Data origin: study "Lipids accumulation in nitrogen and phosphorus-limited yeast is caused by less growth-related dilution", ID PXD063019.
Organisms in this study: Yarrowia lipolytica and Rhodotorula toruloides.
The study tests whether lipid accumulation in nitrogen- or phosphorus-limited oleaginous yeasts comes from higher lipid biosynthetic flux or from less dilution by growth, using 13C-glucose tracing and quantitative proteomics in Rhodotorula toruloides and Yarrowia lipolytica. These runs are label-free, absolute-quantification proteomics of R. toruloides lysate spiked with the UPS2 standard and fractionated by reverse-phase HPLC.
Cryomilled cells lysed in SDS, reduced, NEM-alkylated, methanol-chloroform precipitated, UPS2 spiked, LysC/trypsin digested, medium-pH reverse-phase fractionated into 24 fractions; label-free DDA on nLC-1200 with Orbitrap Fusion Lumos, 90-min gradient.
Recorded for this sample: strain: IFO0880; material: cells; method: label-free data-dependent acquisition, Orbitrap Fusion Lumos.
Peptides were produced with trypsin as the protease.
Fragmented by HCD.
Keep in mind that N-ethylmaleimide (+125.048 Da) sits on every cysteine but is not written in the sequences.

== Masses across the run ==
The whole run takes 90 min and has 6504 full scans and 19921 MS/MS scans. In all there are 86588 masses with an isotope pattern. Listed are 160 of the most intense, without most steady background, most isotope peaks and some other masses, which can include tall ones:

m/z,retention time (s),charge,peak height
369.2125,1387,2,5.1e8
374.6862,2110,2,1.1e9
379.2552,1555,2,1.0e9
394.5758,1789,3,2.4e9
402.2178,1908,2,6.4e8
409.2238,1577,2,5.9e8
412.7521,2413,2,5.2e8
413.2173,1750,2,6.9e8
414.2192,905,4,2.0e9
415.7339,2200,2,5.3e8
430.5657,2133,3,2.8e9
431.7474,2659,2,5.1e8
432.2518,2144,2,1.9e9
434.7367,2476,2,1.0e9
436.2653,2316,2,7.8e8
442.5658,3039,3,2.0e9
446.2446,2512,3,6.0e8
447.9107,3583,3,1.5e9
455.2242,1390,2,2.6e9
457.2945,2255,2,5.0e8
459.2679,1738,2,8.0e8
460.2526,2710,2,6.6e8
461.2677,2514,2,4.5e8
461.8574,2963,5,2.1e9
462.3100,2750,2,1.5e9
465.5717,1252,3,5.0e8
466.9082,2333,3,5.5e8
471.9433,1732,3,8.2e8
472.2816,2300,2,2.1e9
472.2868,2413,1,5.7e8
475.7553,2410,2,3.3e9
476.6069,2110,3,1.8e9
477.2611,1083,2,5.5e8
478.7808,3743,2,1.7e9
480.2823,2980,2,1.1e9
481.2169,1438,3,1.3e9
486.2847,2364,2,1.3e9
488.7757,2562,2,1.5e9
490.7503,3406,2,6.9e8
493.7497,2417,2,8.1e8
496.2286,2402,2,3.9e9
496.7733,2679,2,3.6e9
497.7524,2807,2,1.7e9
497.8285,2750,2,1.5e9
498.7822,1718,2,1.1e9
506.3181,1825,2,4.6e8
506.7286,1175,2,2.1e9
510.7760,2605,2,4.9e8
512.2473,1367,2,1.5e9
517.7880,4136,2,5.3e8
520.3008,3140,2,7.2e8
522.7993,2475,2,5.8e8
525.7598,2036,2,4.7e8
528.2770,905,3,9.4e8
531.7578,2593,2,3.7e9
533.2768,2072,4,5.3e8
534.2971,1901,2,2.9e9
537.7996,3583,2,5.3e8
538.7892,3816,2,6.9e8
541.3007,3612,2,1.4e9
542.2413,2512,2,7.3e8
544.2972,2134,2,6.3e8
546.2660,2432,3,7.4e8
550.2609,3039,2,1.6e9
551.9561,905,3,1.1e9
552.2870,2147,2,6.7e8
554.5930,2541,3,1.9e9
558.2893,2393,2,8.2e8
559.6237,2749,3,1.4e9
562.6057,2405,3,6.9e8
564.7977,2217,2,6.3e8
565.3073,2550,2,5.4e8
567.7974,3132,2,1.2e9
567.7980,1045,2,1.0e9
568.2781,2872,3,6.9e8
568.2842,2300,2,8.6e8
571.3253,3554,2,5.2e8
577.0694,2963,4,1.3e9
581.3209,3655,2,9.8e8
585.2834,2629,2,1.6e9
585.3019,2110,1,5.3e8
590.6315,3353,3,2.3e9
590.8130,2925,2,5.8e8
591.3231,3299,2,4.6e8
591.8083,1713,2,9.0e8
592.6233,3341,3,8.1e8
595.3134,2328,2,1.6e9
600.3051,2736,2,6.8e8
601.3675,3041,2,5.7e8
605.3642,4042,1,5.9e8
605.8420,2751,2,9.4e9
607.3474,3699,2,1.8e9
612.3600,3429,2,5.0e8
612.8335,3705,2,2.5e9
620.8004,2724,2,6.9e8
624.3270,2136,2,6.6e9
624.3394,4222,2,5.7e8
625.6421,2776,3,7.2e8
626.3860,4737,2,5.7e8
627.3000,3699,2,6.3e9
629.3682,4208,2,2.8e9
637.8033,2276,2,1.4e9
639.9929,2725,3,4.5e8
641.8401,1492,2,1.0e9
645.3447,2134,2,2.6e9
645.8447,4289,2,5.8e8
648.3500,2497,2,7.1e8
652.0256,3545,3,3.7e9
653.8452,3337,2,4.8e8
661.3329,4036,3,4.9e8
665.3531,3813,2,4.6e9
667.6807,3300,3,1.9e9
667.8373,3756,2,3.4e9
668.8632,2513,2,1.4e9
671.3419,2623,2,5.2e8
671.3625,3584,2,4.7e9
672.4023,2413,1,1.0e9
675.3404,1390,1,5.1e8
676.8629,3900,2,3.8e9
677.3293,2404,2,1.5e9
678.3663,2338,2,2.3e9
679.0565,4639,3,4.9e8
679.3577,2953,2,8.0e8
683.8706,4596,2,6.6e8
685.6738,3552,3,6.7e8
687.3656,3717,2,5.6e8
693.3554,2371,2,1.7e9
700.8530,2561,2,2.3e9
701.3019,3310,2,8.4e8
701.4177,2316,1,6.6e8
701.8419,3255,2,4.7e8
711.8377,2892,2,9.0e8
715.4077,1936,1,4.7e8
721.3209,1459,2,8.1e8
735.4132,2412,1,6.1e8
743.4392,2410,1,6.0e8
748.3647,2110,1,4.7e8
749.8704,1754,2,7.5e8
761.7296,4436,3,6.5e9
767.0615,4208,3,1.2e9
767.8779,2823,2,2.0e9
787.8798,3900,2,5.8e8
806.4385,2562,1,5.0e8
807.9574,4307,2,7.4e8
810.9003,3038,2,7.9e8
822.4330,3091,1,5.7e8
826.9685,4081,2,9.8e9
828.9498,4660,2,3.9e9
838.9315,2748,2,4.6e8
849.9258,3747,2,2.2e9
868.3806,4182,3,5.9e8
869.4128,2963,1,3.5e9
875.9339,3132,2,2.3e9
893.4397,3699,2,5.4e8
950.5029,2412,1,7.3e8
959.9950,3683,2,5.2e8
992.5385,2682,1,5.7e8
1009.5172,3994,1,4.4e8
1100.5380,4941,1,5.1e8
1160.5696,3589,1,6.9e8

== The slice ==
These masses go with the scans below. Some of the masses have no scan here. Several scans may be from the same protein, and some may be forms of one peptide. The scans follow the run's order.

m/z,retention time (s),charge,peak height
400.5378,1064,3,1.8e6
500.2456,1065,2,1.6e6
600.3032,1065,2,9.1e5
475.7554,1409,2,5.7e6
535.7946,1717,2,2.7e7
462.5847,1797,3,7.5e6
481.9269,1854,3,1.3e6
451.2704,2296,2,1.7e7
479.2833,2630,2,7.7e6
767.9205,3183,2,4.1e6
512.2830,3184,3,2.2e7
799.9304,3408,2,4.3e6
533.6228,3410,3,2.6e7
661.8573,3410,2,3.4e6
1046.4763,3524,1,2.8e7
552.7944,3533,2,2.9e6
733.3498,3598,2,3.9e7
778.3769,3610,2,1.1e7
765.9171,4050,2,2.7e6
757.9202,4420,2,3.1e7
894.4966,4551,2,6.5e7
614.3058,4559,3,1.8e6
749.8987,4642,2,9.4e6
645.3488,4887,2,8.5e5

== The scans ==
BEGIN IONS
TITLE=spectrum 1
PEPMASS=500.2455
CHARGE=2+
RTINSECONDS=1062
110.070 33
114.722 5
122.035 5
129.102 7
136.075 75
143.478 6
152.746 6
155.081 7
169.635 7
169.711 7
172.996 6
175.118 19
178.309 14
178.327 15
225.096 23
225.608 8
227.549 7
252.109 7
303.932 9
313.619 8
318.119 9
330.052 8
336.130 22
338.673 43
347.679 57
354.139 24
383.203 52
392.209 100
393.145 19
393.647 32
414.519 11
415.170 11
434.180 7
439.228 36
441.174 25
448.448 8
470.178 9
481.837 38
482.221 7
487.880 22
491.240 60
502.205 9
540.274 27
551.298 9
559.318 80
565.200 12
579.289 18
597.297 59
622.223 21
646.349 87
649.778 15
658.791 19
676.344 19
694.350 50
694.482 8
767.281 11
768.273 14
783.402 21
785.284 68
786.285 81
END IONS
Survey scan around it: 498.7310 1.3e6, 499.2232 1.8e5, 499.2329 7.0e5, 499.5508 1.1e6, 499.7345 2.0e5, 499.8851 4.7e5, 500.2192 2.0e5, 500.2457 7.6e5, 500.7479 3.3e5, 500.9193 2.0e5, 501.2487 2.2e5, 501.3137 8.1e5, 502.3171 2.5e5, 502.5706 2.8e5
Assignment: SEHSPSTVR
Match probability: 98%
Interpreted peaks: 175.118 [y1], 559.318 [y5], 646.349 [y6], 783.402 [y7], 392.209 [y7++], 354.139 [b3], 441.174 [b4], 383.203 [y7-H2O++], 336.130 [b3-H2O], 491.240 [precursor-H2O++], 110.070 [Imm-H]

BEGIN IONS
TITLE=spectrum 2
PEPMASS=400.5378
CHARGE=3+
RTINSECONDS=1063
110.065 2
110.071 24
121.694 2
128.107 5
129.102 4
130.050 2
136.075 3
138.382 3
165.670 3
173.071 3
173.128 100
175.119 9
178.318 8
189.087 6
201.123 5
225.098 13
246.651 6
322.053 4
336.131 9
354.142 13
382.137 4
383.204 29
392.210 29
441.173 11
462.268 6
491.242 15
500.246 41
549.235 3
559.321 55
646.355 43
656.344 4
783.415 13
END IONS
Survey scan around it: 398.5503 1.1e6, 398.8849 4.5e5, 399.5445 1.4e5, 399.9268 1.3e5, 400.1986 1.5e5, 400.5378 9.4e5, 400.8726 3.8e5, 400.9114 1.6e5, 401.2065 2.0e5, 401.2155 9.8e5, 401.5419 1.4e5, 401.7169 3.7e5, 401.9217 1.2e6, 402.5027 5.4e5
Against scan 1, this peptide measures about 200.12 Da heavier. The two peak together, so the shorter may have broken off the longer in the ion source. Shared peaks include that scan's y1, y5, y6, y7 and y7++.
Assignment: SISEHSPSTVR
Match probability: 99%
Interpreted peaks: 175.119 [y1], 462.268 [y4], 559.321 [y5], 646.355 [y6], 783.415 [y7], 392.210 [y7++], 500.246 [y9++], 201.123 [b2], 383.204 [y7-H2O++], 491.242 [y9-H2O++], 173.128 [a2], 189.087 [internal ST], 225.098 [internal HS], 336.131 [internal SEH-H2O], 354.142 [internal SEH], 441.173 [internal SEHS], 110.071 [Imm-H]

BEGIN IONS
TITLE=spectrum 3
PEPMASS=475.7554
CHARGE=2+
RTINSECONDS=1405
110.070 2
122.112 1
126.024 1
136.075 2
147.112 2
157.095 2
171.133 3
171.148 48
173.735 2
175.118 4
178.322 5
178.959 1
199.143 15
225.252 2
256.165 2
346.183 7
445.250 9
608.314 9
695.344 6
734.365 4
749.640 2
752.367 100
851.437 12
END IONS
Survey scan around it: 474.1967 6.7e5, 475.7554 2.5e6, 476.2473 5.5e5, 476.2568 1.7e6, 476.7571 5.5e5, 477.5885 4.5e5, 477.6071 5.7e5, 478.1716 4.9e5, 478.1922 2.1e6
Assignment: VVGSYVGNR
Match probability: 99%
Interpreted peaks: 175.118 [y1], 346.183 [y3], 445.250 [y4], 608.314 [y5], 695.344 [y6], 752.367 [y7], 851.437 [y8], 199.143 [b2], 256.165 [b3], 171.148 [a2], 157.095 [internal VG], 136.075 [Imm-Y]

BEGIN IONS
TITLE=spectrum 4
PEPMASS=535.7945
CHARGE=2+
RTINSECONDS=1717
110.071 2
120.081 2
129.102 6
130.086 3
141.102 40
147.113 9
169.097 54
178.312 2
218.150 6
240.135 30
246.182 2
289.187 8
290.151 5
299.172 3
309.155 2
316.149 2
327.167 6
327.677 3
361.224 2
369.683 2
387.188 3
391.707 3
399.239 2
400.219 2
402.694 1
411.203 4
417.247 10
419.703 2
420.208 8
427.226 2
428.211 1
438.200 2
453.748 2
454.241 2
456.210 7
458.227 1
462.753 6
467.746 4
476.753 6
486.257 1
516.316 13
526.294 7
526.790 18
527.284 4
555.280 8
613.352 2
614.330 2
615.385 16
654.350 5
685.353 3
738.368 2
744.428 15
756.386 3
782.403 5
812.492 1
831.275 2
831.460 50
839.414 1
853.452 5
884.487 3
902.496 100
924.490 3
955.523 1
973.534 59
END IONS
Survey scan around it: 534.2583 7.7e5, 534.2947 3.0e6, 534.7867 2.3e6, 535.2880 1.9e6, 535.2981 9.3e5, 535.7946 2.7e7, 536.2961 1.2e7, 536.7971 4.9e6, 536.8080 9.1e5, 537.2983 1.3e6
Assignment: PAASEVVQAAK
Match probability: 99%
Interpreted peaks: 147.113 [y1], 218.150 [y2], 289.187 [y3], 417.247 [y4], 516.316 [y5], 615.385 [y6], 744.428 [y7], 831.460 [y8], 902.496 [y9], 973.534 [y10], 169.097 [b2], 240.135 [b3], 327.167 [b4], 456.210 [b5], 555.280 [b6], 654.350 [b7], 782.403 [b8], 853.452 [b9], 924.490 [b10], 129.102 [y1-H2O], 130.086 [y1-NH3], 399.239 [y4-H2O], 400.219 [y4-NH3], 884.487 [y9-H2O], 955.523 [y10-H2O], 309.155 [b4-H2O], 438.200 [b5-H2O], 141.102 [a2], 299.172 [a4], 526.790 [precursor-H2O++], 527.284 [precursor-NH3++], 316.149 [internal SEV], 387.188 [internal ASEV]

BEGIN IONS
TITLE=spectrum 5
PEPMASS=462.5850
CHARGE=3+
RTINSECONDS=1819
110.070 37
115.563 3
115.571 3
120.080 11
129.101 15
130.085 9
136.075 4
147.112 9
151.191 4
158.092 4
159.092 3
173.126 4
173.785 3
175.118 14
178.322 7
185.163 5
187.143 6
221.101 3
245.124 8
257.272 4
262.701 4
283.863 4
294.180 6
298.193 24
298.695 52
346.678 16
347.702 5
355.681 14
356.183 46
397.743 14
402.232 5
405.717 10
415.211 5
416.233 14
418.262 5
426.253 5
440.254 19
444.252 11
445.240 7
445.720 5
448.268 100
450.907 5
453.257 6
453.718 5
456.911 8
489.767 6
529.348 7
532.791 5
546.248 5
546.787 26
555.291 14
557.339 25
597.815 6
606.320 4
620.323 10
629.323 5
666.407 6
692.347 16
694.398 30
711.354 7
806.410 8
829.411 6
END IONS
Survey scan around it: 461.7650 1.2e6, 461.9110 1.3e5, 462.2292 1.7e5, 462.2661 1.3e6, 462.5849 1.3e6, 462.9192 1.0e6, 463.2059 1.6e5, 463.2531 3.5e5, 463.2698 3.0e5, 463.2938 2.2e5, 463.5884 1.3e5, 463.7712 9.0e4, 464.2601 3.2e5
Assignment: RSTVLHHFNFK
Match probability: 99%
Interpreted peaks: 147.112 [y1], 294.180 [y2], 555.291 [y4], 692.347 [y5], 346.678 [y5++], 829.411 [y6], 415.211 [y6++], 444.252 [b4], 557.339 [b5], 694.398 [b6], 347.702 [b6++], 416.233 [b7++], 489.767 [b8++], 546.787 [b9++], 620.323 [b10++], 129.101 [y1-H2O], 130.085 [y1-NH3], 606.320 [y10-H2O++], 529.348 [a5], 666.407 [a6], 456.911 [precursor-NH3+++], 546.248 [internal HFNF], 110.070 [Imm-H], 120.080 [Imm-F]

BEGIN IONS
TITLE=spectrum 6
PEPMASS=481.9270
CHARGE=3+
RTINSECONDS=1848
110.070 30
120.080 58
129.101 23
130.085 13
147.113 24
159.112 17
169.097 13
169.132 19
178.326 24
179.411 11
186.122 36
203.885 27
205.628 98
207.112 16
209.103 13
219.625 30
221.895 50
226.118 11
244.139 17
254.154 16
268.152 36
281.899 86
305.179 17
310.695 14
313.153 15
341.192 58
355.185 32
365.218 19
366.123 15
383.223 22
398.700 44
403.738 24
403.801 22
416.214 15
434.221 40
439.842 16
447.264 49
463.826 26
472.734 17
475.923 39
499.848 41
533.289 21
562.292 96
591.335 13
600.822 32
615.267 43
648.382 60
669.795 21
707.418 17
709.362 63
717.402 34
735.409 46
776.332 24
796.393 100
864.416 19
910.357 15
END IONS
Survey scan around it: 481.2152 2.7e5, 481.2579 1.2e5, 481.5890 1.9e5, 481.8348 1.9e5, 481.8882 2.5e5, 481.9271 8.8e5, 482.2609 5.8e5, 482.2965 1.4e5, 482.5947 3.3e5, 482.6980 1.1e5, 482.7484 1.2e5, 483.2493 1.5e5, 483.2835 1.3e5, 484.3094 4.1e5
Assignment: SRPPPLSFDGSRK
Match probability: 99%
Interpreted peaks: 147.113 [y1], 447.264 [y4], 562.292 [y5], 709.362 [y6], 355.185 [y6++], 796.393 [y7], 398.700 [y7++], 600.822 [y11++], 244.139 [b2], 341.192 [b3], 219.625 [b4++], 268.152 [b5++], 648.382 [b6], 735.409 [b7], 129.101 [y1-H2O], 130.085 [y1-NH3], 717.402 [b7-H2O], 707.418 [a7], 475.923 [precursor-H2O+++], 120.080 [Imm-F]

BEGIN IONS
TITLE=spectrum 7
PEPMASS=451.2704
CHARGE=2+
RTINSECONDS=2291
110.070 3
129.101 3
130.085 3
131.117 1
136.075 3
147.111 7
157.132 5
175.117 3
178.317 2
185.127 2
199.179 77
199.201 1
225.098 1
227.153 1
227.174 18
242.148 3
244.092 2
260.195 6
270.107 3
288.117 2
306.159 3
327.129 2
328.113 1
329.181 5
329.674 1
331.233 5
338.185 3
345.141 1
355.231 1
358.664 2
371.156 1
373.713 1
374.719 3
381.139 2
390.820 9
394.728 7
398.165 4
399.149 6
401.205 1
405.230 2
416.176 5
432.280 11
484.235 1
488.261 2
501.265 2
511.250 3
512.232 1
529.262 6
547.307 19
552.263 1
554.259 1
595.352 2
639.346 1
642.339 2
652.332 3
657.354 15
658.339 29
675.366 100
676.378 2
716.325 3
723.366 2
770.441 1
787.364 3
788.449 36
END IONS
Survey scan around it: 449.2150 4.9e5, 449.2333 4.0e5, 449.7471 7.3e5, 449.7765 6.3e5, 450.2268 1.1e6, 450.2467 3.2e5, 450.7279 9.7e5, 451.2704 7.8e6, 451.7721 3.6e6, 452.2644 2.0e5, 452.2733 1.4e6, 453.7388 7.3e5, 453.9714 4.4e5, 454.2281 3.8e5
Assignment: LLQDTALK
Match probability: 99%
Interpreted peaks: 147.111 [y1], 260.195 [y2], 331.233 [y3], 432.280 [y4], 547.307 [y5], 675.366 [y6], 338.185 [y6++], 788.449 [y7], 394.728 [y7++], 227.174 [b2], 355.231 [b3], 642.339 [b6], 129.101 [y1-H2O], 130.085 [y1-NH3], 657.354 [y6-H2O], 658.339 [y6-NH3], 329.181 [y6-H2O++], 329.674 [y6-NH3++], 770.441 [y7-H2O], 199.179 [a2], 157.132 [internal AL-CO], 185.127 [internal AL], 242.148 [internal LQ], 244.092 [internal QD], 270.107 [internal DTA-H2O], 288.117 [internal DTA], 327.129 [internal QDT-H2O], 345.141 [internal QDT], 416.176 [internal QDTA]

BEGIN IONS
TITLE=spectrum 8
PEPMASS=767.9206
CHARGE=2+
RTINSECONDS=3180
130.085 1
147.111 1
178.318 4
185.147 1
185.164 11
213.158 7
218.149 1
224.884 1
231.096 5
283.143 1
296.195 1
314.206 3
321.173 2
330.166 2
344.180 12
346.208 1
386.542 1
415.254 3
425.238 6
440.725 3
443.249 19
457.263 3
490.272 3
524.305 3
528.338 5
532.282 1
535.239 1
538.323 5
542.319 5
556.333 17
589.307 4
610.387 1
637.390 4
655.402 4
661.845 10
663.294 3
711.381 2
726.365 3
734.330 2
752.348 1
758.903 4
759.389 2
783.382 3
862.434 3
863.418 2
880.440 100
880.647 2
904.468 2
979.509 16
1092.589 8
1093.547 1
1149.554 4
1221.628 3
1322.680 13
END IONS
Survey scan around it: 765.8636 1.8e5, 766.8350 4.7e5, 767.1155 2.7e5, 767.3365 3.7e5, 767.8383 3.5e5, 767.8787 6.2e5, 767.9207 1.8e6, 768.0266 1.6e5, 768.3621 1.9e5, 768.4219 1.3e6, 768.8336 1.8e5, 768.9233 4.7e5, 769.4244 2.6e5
Assignment: IVTELVPGHGWQAK
Match probability: 99%
Interpreted peaks: 147.111 [y1], 218.149 [y2], 346.208 [y3], 532.282 [y4], 589.307 [y5], 726.365 [y6], 783.382 [y7], 880.440 [y8], 440.725 [y8++], 979.509 [y9], 1092.589 [y10], 1221.628 [y11], 1322.680 [y12], 661.845 [y12++], 711.381 [y13++], 213.158 [b2], 314.206 [b3], 443.249 [b4], 556.333 [b5], 655.402 [b6], 130.085 [y1-NH3], 863.418 [y8-NH3], 296.195 [b3-H2O], 425.238 [b4-H2O], 538.323 [b5-H2O], 637.390 [b6-H2O], 185.164 [a2], 415.254 [a4], 528.338 [a5], 231.096 [internal TE], 330.166 [internal VTE], 344.180 [internal TEL], 535.239 [internal PGHGW], 663.294 [internal PGHGWQ]

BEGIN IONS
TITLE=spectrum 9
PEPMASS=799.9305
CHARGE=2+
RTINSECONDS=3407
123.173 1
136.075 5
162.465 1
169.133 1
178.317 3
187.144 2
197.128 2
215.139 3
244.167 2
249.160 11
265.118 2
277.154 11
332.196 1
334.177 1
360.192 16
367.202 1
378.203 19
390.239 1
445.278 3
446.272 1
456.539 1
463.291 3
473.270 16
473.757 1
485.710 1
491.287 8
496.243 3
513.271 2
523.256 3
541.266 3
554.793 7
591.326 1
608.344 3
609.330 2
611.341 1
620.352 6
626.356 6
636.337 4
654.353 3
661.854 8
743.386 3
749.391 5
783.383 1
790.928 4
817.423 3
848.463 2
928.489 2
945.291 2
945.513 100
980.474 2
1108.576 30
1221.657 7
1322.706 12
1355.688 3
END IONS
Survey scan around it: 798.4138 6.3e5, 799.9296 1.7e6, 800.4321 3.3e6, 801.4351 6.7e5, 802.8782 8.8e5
Assignment: LYTLYPVEGYRPK
Match probability: 99%
Interpreted peaks: 244.167 [y2], 620.352 [y5], 749.391 [y6], 848.463 [y7], 945.513 [y8], 473.270 [y8++], 1108.576 [y9], 554.793 [y9++], 1221.657 [y10], 611.341 [y10++], 1322.706 [y11], 661.854 [y11++], 743.386 [y12++], 277.154 [b2], 378.203 [b3], 491.287 [b4], 654.353 [b5], 1355.688 [b11], 928.489 [y8-NH3], 360.192 [b3-H2O], 636.337 [b5-H2O], 249.160 [a2], 463.291 [a4], 626.356 [a5], 790.928 [precursor-H2O++], 169.133 [internal PV-CO], 187.144 [internal TL-CO], 197.128 [internal PV], 215.139 [internal TL], 265.118 [internal YT], 541.266 [internal YTLY], 136.075 [Imm-Y]

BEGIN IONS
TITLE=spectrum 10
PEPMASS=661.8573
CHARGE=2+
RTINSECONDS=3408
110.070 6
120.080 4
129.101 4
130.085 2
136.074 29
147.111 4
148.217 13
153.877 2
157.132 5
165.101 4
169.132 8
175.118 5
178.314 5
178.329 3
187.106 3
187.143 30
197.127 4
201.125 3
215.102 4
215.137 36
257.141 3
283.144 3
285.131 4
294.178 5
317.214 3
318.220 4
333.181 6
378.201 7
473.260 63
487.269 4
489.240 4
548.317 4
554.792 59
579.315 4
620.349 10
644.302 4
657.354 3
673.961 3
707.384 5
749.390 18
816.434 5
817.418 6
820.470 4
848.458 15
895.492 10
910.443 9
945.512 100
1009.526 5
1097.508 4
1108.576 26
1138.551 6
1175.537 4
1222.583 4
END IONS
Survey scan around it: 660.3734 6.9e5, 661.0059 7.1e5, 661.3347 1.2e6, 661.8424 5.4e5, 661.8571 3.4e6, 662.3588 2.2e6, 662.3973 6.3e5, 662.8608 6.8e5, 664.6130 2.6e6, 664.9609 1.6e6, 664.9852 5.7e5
Against scan 9, the neutral mass is about 276.15 Da lighter. The two peak together, so the shorter may have broken off the longer in the ion source. Recurring here: scan 9's y5, y6, y7, y8, y8++, y9 and y9++. Shifted by that mass: scan 9's b4 to 215.137 (b2 here), b5 to 378.201 (b3 here).
Assignment: TLYPVEGYRPK
Match probability: 99%
Interpreted peaks: 147.111 [y1], 620.349 [y5], 749.390 [y6], 848.458 [y7], 945.512 [y8], 473.260 [y8++], 1108.576 [y9], 554.792 [y9++], 215.137 [b2], 378.201 [b3], 129.101 [y1-H2O], 130.085 [y1-NH3], 197.127 [b2-H2O], 187.143 [a2], 136.074 [Imm-Y]

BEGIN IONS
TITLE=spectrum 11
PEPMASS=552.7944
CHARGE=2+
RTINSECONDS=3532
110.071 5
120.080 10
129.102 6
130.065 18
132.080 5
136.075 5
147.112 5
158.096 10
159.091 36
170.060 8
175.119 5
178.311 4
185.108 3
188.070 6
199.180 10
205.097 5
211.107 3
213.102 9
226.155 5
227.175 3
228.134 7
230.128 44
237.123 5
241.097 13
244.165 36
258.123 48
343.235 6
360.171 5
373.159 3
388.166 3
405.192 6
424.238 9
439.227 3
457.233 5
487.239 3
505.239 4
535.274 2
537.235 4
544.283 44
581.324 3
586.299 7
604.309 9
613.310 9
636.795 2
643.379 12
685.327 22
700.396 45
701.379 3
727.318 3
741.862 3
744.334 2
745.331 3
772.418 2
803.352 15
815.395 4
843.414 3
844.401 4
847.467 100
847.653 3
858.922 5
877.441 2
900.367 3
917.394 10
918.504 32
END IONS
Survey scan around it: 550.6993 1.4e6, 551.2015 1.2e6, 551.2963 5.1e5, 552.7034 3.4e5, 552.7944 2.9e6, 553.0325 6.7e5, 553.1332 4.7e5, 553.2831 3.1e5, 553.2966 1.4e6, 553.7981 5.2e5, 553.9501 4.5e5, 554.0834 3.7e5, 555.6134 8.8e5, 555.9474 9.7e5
Assignment: WAFGGGSVVPK
Match probability: 99%
Interpreted peaks: 147.112 [y1], 244.165 [y2], 343.235 [y3], 643.379 [y7], 700.396 [y8], 847.467 [y9], 424.238 [y9++], 918.504 [y10], 258.123 [b2], 405.192 [b3], 129.102 [y1-H2O], 226.155 [y2-H2O], 843.414 [b9-H2O], 230.128 [a2], 544.283 [precursor-NH3++], 205.097 [internal FG], 120.080 [Imm-F], 159.091 [Imm-W]

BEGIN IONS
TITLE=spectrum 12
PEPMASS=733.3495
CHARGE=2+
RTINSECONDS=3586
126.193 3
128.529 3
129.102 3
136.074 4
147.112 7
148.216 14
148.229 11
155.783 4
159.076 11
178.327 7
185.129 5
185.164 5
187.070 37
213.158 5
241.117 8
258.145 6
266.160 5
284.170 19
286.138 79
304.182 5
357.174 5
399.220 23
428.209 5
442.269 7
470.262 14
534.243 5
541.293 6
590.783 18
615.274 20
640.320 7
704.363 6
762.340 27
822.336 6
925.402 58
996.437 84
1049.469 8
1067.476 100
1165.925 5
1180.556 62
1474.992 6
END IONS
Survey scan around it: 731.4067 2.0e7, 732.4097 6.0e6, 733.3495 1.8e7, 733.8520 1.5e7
Assignment: DAVLAAYFSEDHK
Match probability: 99%
Interpreted peaks: 147.112 [y1], 284.170 [y2], 615.274 [y5], 762.340 [y6], 925.402 [y7], 996.437 [y8], 1067.476 [y9], 534.243 [y9++], 1180.556 [y10], 590.783 [y10++], 640.320 [y11++], 187.070 [b2], 286.138 [b3], 399.220 [b4], 470.262 [b5], 541.293 [b6], 704.363 [b7], 129.102 [y1-H2O], 266.160 [y2-H2O], 1049.469 [y9-H2O], 159.076 [a2], 258.145 [a3], 185.129 [internal LA], 185.164 [internal VL-CO], 213.158 [internal VL], 136.074 [Imm-Y]

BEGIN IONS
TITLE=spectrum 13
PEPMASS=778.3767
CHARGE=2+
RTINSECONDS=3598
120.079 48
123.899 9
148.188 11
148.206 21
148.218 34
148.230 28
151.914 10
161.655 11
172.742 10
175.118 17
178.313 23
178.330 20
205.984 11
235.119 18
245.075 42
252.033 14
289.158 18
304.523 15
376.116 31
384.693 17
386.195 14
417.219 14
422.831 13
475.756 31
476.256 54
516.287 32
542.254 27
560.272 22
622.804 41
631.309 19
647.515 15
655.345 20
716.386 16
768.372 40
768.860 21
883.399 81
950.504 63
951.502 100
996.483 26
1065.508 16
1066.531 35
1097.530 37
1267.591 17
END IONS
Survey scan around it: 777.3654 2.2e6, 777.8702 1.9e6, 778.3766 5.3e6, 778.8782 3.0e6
Assignment: [Gln->pyro-Glu]-QTVFTLDHDVQNR
Match probability: 99%
Interpreted peaks: 175.118 [y1], 289.158 [y2], 417.219 [y3], 516.287 [y4], 631.309 [y5], 768.372 [y6], 384.693 [y6++], 883.399 [y7], 996.483 [y8], 1097.530 [y9], 622.804 [y10++], 560.272 [b5], 1267.591 [b11], 542.254 [b5-H2O], 655.345 [b6-H2O], 120.079 [Imm-F]

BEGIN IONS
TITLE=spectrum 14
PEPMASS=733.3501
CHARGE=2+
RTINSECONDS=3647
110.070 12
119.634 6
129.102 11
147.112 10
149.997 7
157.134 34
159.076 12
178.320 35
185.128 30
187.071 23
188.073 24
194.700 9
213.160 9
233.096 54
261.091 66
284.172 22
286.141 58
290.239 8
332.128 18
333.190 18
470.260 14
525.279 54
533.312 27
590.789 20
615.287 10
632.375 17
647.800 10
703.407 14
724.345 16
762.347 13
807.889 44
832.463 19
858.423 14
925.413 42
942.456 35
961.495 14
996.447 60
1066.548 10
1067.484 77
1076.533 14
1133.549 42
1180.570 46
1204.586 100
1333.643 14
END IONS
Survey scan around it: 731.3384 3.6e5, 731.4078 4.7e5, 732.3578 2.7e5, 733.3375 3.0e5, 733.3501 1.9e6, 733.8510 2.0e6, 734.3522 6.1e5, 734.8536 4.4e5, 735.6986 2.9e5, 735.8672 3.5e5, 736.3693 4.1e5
Same precursor as scan 12. Recurring here: scan 12's b5, y1, y2, y6, y7, y8, y10 and y10++.
Assignment: DAVLAAYFSEDHK
Match probability: 99%
Interpreted peaks: 147.112 [y1], 284.172 [y2], 762.347 [y6], 925.413 [y7], 996.447 [y8], 1180.570 [y10], 590.789 [y10++], 187.071 [b2], 286.141 [b3], 470.260 [b5], 129.102 [y1-H2O], 1333.643 [y12-NH3], 159.076 [a2], 724.345 [precursor-H2O++], 110.070 [Imm-H]

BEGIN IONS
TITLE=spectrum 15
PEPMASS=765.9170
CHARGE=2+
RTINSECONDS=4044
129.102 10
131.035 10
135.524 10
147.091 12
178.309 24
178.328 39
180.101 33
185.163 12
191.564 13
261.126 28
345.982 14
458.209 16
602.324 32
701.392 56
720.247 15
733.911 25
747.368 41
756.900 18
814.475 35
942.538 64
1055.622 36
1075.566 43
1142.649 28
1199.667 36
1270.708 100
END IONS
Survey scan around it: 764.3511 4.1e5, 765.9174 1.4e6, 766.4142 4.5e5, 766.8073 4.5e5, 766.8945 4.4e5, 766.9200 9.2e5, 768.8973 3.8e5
Assignment: LM[Oxidation]AGSIQIVNDVVR
Match probability: 99%
Interpreted peaks: 602.324 [y5], 701.392 [y6], 814.475 [y7], 942.538 [y8], 1055.622 [y9], 1142.649 [y10], 1199.667 [y11], 1270.708 [y12], 261.126 [b2], 458.209 [b5-H2O]

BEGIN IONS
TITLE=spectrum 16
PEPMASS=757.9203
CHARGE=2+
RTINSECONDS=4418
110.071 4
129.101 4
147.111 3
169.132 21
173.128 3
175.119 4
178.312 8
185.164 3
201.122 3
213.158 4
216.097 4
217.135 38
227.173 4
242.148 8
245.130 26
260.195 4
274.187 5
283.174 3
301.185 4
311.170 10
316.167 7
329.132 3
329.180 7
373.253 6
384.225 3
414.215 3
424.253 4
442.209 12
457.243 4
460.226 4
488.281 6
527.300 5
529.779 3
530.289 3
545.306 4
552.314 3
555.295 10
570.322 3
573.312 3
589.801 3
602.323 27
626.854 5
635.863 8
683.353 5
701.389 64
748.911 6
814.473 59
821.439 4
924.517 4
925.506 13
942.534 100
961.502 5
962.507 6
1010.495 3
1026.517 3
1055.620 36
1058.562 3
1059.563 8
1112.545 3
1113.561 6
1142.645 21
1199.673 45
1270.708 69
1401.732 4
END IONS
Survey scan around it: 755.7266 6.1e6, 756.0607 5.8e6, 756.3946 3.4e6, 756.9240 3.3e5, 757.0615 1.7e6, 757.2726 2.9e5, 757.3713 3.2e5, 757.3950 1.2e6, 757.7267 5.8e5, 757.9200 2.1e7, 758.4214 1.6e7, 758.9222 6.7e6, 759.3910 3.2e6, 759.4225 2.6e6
Compared with scan 15, this peptide measures about 15.99 Da lighter. Recurring here: scan 15's y5, y6, y7, y8, y9, y10, y11 and y12. Shifted by that mass: scan 15's b2 to 245.130.
Assignment: LMAGSIQIVNDVVR
Match probability: 99%
Interpreted peaks: 175.119 [y1], 274.187 [y2], 373.253 [y3], 488.281 [y4], 602.323 [y5], 701.389 [y6], 814.473 [y7], 942.534 [y8], 1055.620 [y9], 1142.645 [y10], 1199.673 [y11], 1270.708 [y12], 635.863 [y12++], 1401.732 [y13], 245.130 [b2], 316.167 [b3], 460.226 [b5], 573.312 [b6], 924.517 [y8-H2O], 925.506 [y8-NH3], 626.854 [y12-H2O++], 442.209 [b5-H2O], 555.295 [b6-H2O], 683.353 [b7-H2O], 217.135 [a2], 748.911 [precursor-H2O++], 173.128 [internal SI-CO], 185.164 [internal IV-CO], 201.122 [internal SI], 213.158 [internal IV], 216.097 [internal AGS], 242.148 [internal IQ], 311.170 [internal SIQ-H2O], 329.180 [internal SIQ]

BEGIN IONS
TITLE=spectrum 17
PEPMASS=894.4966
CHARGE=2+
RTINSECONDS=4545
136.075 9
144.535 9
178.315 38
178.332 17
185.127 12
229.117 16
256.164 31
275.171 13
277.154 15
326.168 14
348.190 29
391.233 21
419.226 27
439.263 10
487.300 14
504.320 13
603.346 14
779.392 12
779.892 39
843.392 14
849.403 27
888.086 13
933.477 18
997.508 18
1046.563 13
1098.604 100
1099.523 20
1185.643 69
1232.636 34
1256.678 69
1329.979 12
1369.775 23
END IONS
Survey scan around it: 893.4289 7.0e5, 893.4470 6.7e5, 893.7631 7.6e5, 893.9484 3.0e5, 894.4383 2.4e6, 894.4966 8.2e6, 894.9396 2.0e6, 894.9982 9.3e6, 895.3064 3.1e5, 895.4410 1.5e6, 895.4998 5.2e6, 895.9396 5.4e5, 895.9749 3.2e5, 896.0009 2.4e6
Assignment: ALAYLASPEVVAASAVAGK
Match probability: 90%
Interpreted peaks: 275.171 [y3], 1098.604 [y12], 185.127 [b2], 256.164 [b3], 419.226 [b4], 603.346 [b6], 1185.643 [b12], 1256.678 [b13], 391.233 [a4], 229.117 [internal EV], 277.154 [internal YL], 326.168 [internal PEV], 348.190 [internal LAY], 136.075 [Imm-Y]

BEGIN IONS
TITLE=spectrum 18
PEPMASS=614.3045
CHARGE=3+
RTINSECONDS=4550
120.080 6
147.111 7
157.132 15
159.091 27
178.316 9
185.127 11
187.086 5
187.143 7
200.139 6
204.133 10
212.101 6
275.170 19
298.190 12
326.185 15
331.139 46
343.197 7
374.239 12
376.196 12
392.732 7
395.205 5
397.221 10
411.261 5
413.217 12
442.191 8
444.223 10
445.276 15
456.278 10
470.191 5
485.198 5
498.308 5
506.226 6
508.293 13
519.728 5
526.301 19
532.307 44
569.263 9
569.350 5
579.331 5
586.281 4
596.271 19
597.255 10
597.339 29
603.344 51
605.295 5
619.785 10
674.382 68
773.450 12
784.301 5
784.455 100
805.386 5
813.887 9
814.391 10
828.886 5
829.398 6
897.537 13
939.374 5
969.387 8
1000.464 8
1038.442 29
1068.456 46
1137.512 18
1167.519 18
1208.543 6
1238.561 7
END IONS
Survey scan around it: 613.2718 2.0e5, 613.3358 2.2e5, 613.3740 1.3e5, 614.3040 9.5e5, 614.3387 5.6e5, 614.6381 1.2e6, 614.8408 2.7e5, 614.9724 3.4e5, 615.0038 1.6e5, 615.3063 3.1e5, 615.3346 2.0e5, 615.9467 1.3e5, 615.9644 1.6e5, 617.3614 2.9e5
Compared with scan 17, this peptide measures about 52.91 Da heavier. The peaks in common include that scan's b2, b6 and y3. Shifted by that mass: scan 17's b12 to 1238.561.
Assignment: ALAYLASPEVVAASAVAGK, carrying an iron(III) ion in place of three protons (+52.911 Da) at an undetermined site
Match probability: 90%
Interpreted peaks: 147.111 [y1], 204.133 [y2], 275.170 [y3], 374.239 [y4], 445.276 [y5], 674.382 [y8], 773.450 [y9], 619.785 [y13++], 828.886 [y17++], 185.127 [b2], 532.307 [b5], 603.344 [b6], 969.387 [b9], 1068.456 [b10], 1167.519 [b11], 1238.561 [b12], 157.132 [a2]

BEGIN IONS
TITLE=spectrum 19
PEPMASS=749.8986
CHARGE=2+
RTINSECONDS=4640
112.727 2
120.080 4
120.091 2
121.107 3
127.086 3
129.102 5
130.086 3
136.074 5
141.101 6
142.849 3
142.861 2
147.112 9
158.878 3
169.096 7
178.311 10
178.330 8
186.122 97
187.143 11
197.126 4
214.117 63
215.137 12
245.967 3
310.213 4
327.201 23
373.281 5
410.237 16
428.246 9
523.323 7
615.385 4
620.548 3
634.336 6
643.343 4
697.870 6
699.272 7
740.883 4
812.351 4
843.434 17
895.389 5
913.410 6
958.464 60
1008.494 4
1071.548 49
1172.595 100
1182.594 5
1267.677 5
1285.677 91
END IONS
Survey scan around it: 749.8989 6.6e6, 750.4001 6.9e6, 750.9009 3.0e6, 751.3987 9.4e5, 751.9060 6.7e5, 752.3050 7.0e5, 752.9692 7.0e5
Assignment: NVLTIDCNQLIK
Match probability: 99%
Interpreted peaks: 147.112 [y1], 373.281 [y3], 615.385 [y5], 843.434 [y6], 958.464 [y7], 1071.548 [y8], 1172.595 [y9], 1285.677 [y10], 643.343 [y10++], 214.117 [b2], 327.201 [b3], 428.246 [b4], 129.102 [y1-H2O], 130.086 [y1-NH3], 1267.677 [y10-H2O], 634.336 [y10-H2O++], 410.237 [b4-H2O], 523.323 [b5-H2O], 186.122 [a2], 740.883 [precursor-H2O++], 187.143 [internal LT-CO], 197.126 [internal LT-H2O], 215.137 [internal LT]

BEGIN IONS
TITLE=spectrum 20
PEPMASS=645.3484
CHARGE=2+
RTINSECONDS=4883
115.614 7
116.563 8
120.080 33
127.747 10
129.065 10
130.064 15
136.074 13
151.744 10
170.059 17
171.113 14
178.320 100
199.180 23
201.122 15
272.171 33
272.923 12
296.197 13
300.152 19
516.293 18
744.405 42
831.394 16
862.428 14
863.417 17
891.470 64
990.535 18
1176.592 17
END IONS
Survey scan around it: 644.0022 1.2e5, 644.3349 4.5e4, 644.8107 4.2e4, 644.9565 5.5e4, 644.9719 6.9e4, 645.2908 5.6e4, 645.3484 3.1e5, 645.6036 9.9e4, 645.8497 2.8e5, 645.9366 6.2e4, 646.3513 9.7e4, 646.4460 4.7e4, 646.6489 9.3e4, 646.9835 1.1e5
Assignment: IGEVFVEMIPR
Match probability: 99%
Interpreted peaks: 272.171 [y2], 516.293 [y4], 744.405 [y6], 891.470 [y7], 990.535 [y8], 1176.592 [y10], 171.113 [b2], 300.152 [b3], 120.080 [Imm-F]

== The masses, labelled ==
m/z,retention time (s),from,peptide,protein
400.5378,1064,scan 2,SISEHSPSTVR,FGENESH: predicted gene_9.247 protein (A0A0K3CKQ9)
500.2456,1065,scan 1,SEHSPSTVR,FGENESH: predicted gene_9.247 protein (A0A0K3CKQ9)
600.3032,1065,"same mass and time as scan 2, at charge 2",SISEHSPSTVR,FGENESH: predicted gene_9.247 protein (A0A0K3CKQ9)
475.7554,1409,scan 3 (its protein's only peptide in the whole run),VVGSYVGNR,alcohol dehydrogenase (A0A061AZU4) (rests on one peptide)
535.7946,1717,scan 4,PAASEVVQAAK,FGENESH: predicted gene_9.247 protein (A0A0K3CKQ9)
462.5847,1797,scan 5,RSTVLHHFNFK,Putative WD repeat protein (A0A0K3CRA4)
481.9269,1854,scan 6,SRPPPLSFDGSRK,FGENESH: predicted gene_9.247 protein (A0A0K3CKQ9)
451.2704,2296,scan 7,LLQDTALK,Mitochondrial escape protein 2 (A0A0K3C9K6)
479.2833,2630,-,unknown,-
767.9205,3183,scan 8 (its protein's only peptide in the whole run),IVTELVPGHGWQAK,Fucosyltransferase (A0A0K3CQ40) (rests on one peptide)
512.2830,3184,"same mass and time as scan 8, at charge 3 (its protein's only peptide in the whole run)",IVTELVPGHGWQAK,Fucosyltransferase (A0A0K3CQ40) (rests on one peptide)
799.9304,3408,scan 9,LYTLYPVEGYRPK,Putative WD repeat protein (A0A0K3CRA4)
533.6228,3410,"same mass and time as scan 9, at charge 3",LYTLYPVEGYRPK,Putative WD repeat protein (A0A0K3CRA4)
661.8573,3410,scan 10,TLYPVEGYRPK,Putative WD repeat protein (A0A0K3CRA4)
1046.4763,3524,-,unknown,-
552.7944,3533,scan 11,WAFGGGSVVPK,Mitochondrial escape protein 2 (A0A0K3C9K6)
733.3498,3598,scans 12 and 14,DAVLAAYFSEDHK,Putative WD repeat protein (A0A0K3CRA4)
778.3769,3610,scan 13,[Gln->pyro-Glu]-QTVFTLDHDVQNR,"Homoaconitase, mitochondrial (A0A0K3CFR8)"
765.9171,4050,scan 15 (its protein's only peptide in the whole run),LM[Oxidation]AGSIQIVNDVVR,RHTO0S11e01200g1_1 (A0A061B6G5) (rests on one peptide)
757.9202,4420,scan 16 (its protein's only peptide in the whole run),LMAGSIQIVNDVVR,RHTO0S11e01200g1_1 (A0A061B6G5) (rests on one peptide)
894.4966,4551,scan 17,ALAYLASPEVVAASAVAGK,"Homoaconitase, mitochondrial (A0A0K3CFR8)"
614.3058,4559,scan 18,"ALAYLASPEVVAASAVAGK plus an iron(III) ion in place of three protons (+52.911 Da), site not determined","Homoaconitase, mitochondrial (A0A0K3CFR8)"
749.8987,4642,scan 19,NVLTIDCNQLIK,Mitochondrial escape protein 2 (A0A0K3C9K6)
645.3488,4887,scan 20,IGEVFVEMIPR,FGENESH: predicted gene_9.247 protein (A0A0K3CKQ9)

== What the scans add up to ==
- Scans 1, 2, 4, 6 and 20: 5 peptides of FGENESH: predicted gene_9.247 protein (FGENESH: predicted gene_9.247, A0A0K3CKQ9). These scans cover residues 70-82, 482-492, 676-686 and 1404-1414 of its 1656 residues.
- Scans 5, 9, 10, 12 and 14: 4 peptides of Putative WD repeat protein (FGENESH: predicted gene_16.119, A0A0K3CRA4). These scans cover residues 101-111, 186-198 and 205-217 of its 907 residues.
- Scans 7, 11 and 19: 3 peptides of Mitochondrial escape protein 2 (FGENESH: predicted gene_4.71, A0A0K3C9K6). These scans cover residues 1775-1786, 2191-2198 and 2238-2248 of its 2286 residues.
- Scans 13, 17 and 18: 2 peptides of Homoaconitase, mitochondrial (FGENESH: predicted gene_8.285, A0A0K3CFR8). These scans cover residues 85-97 and 454-472 of its 727 residues.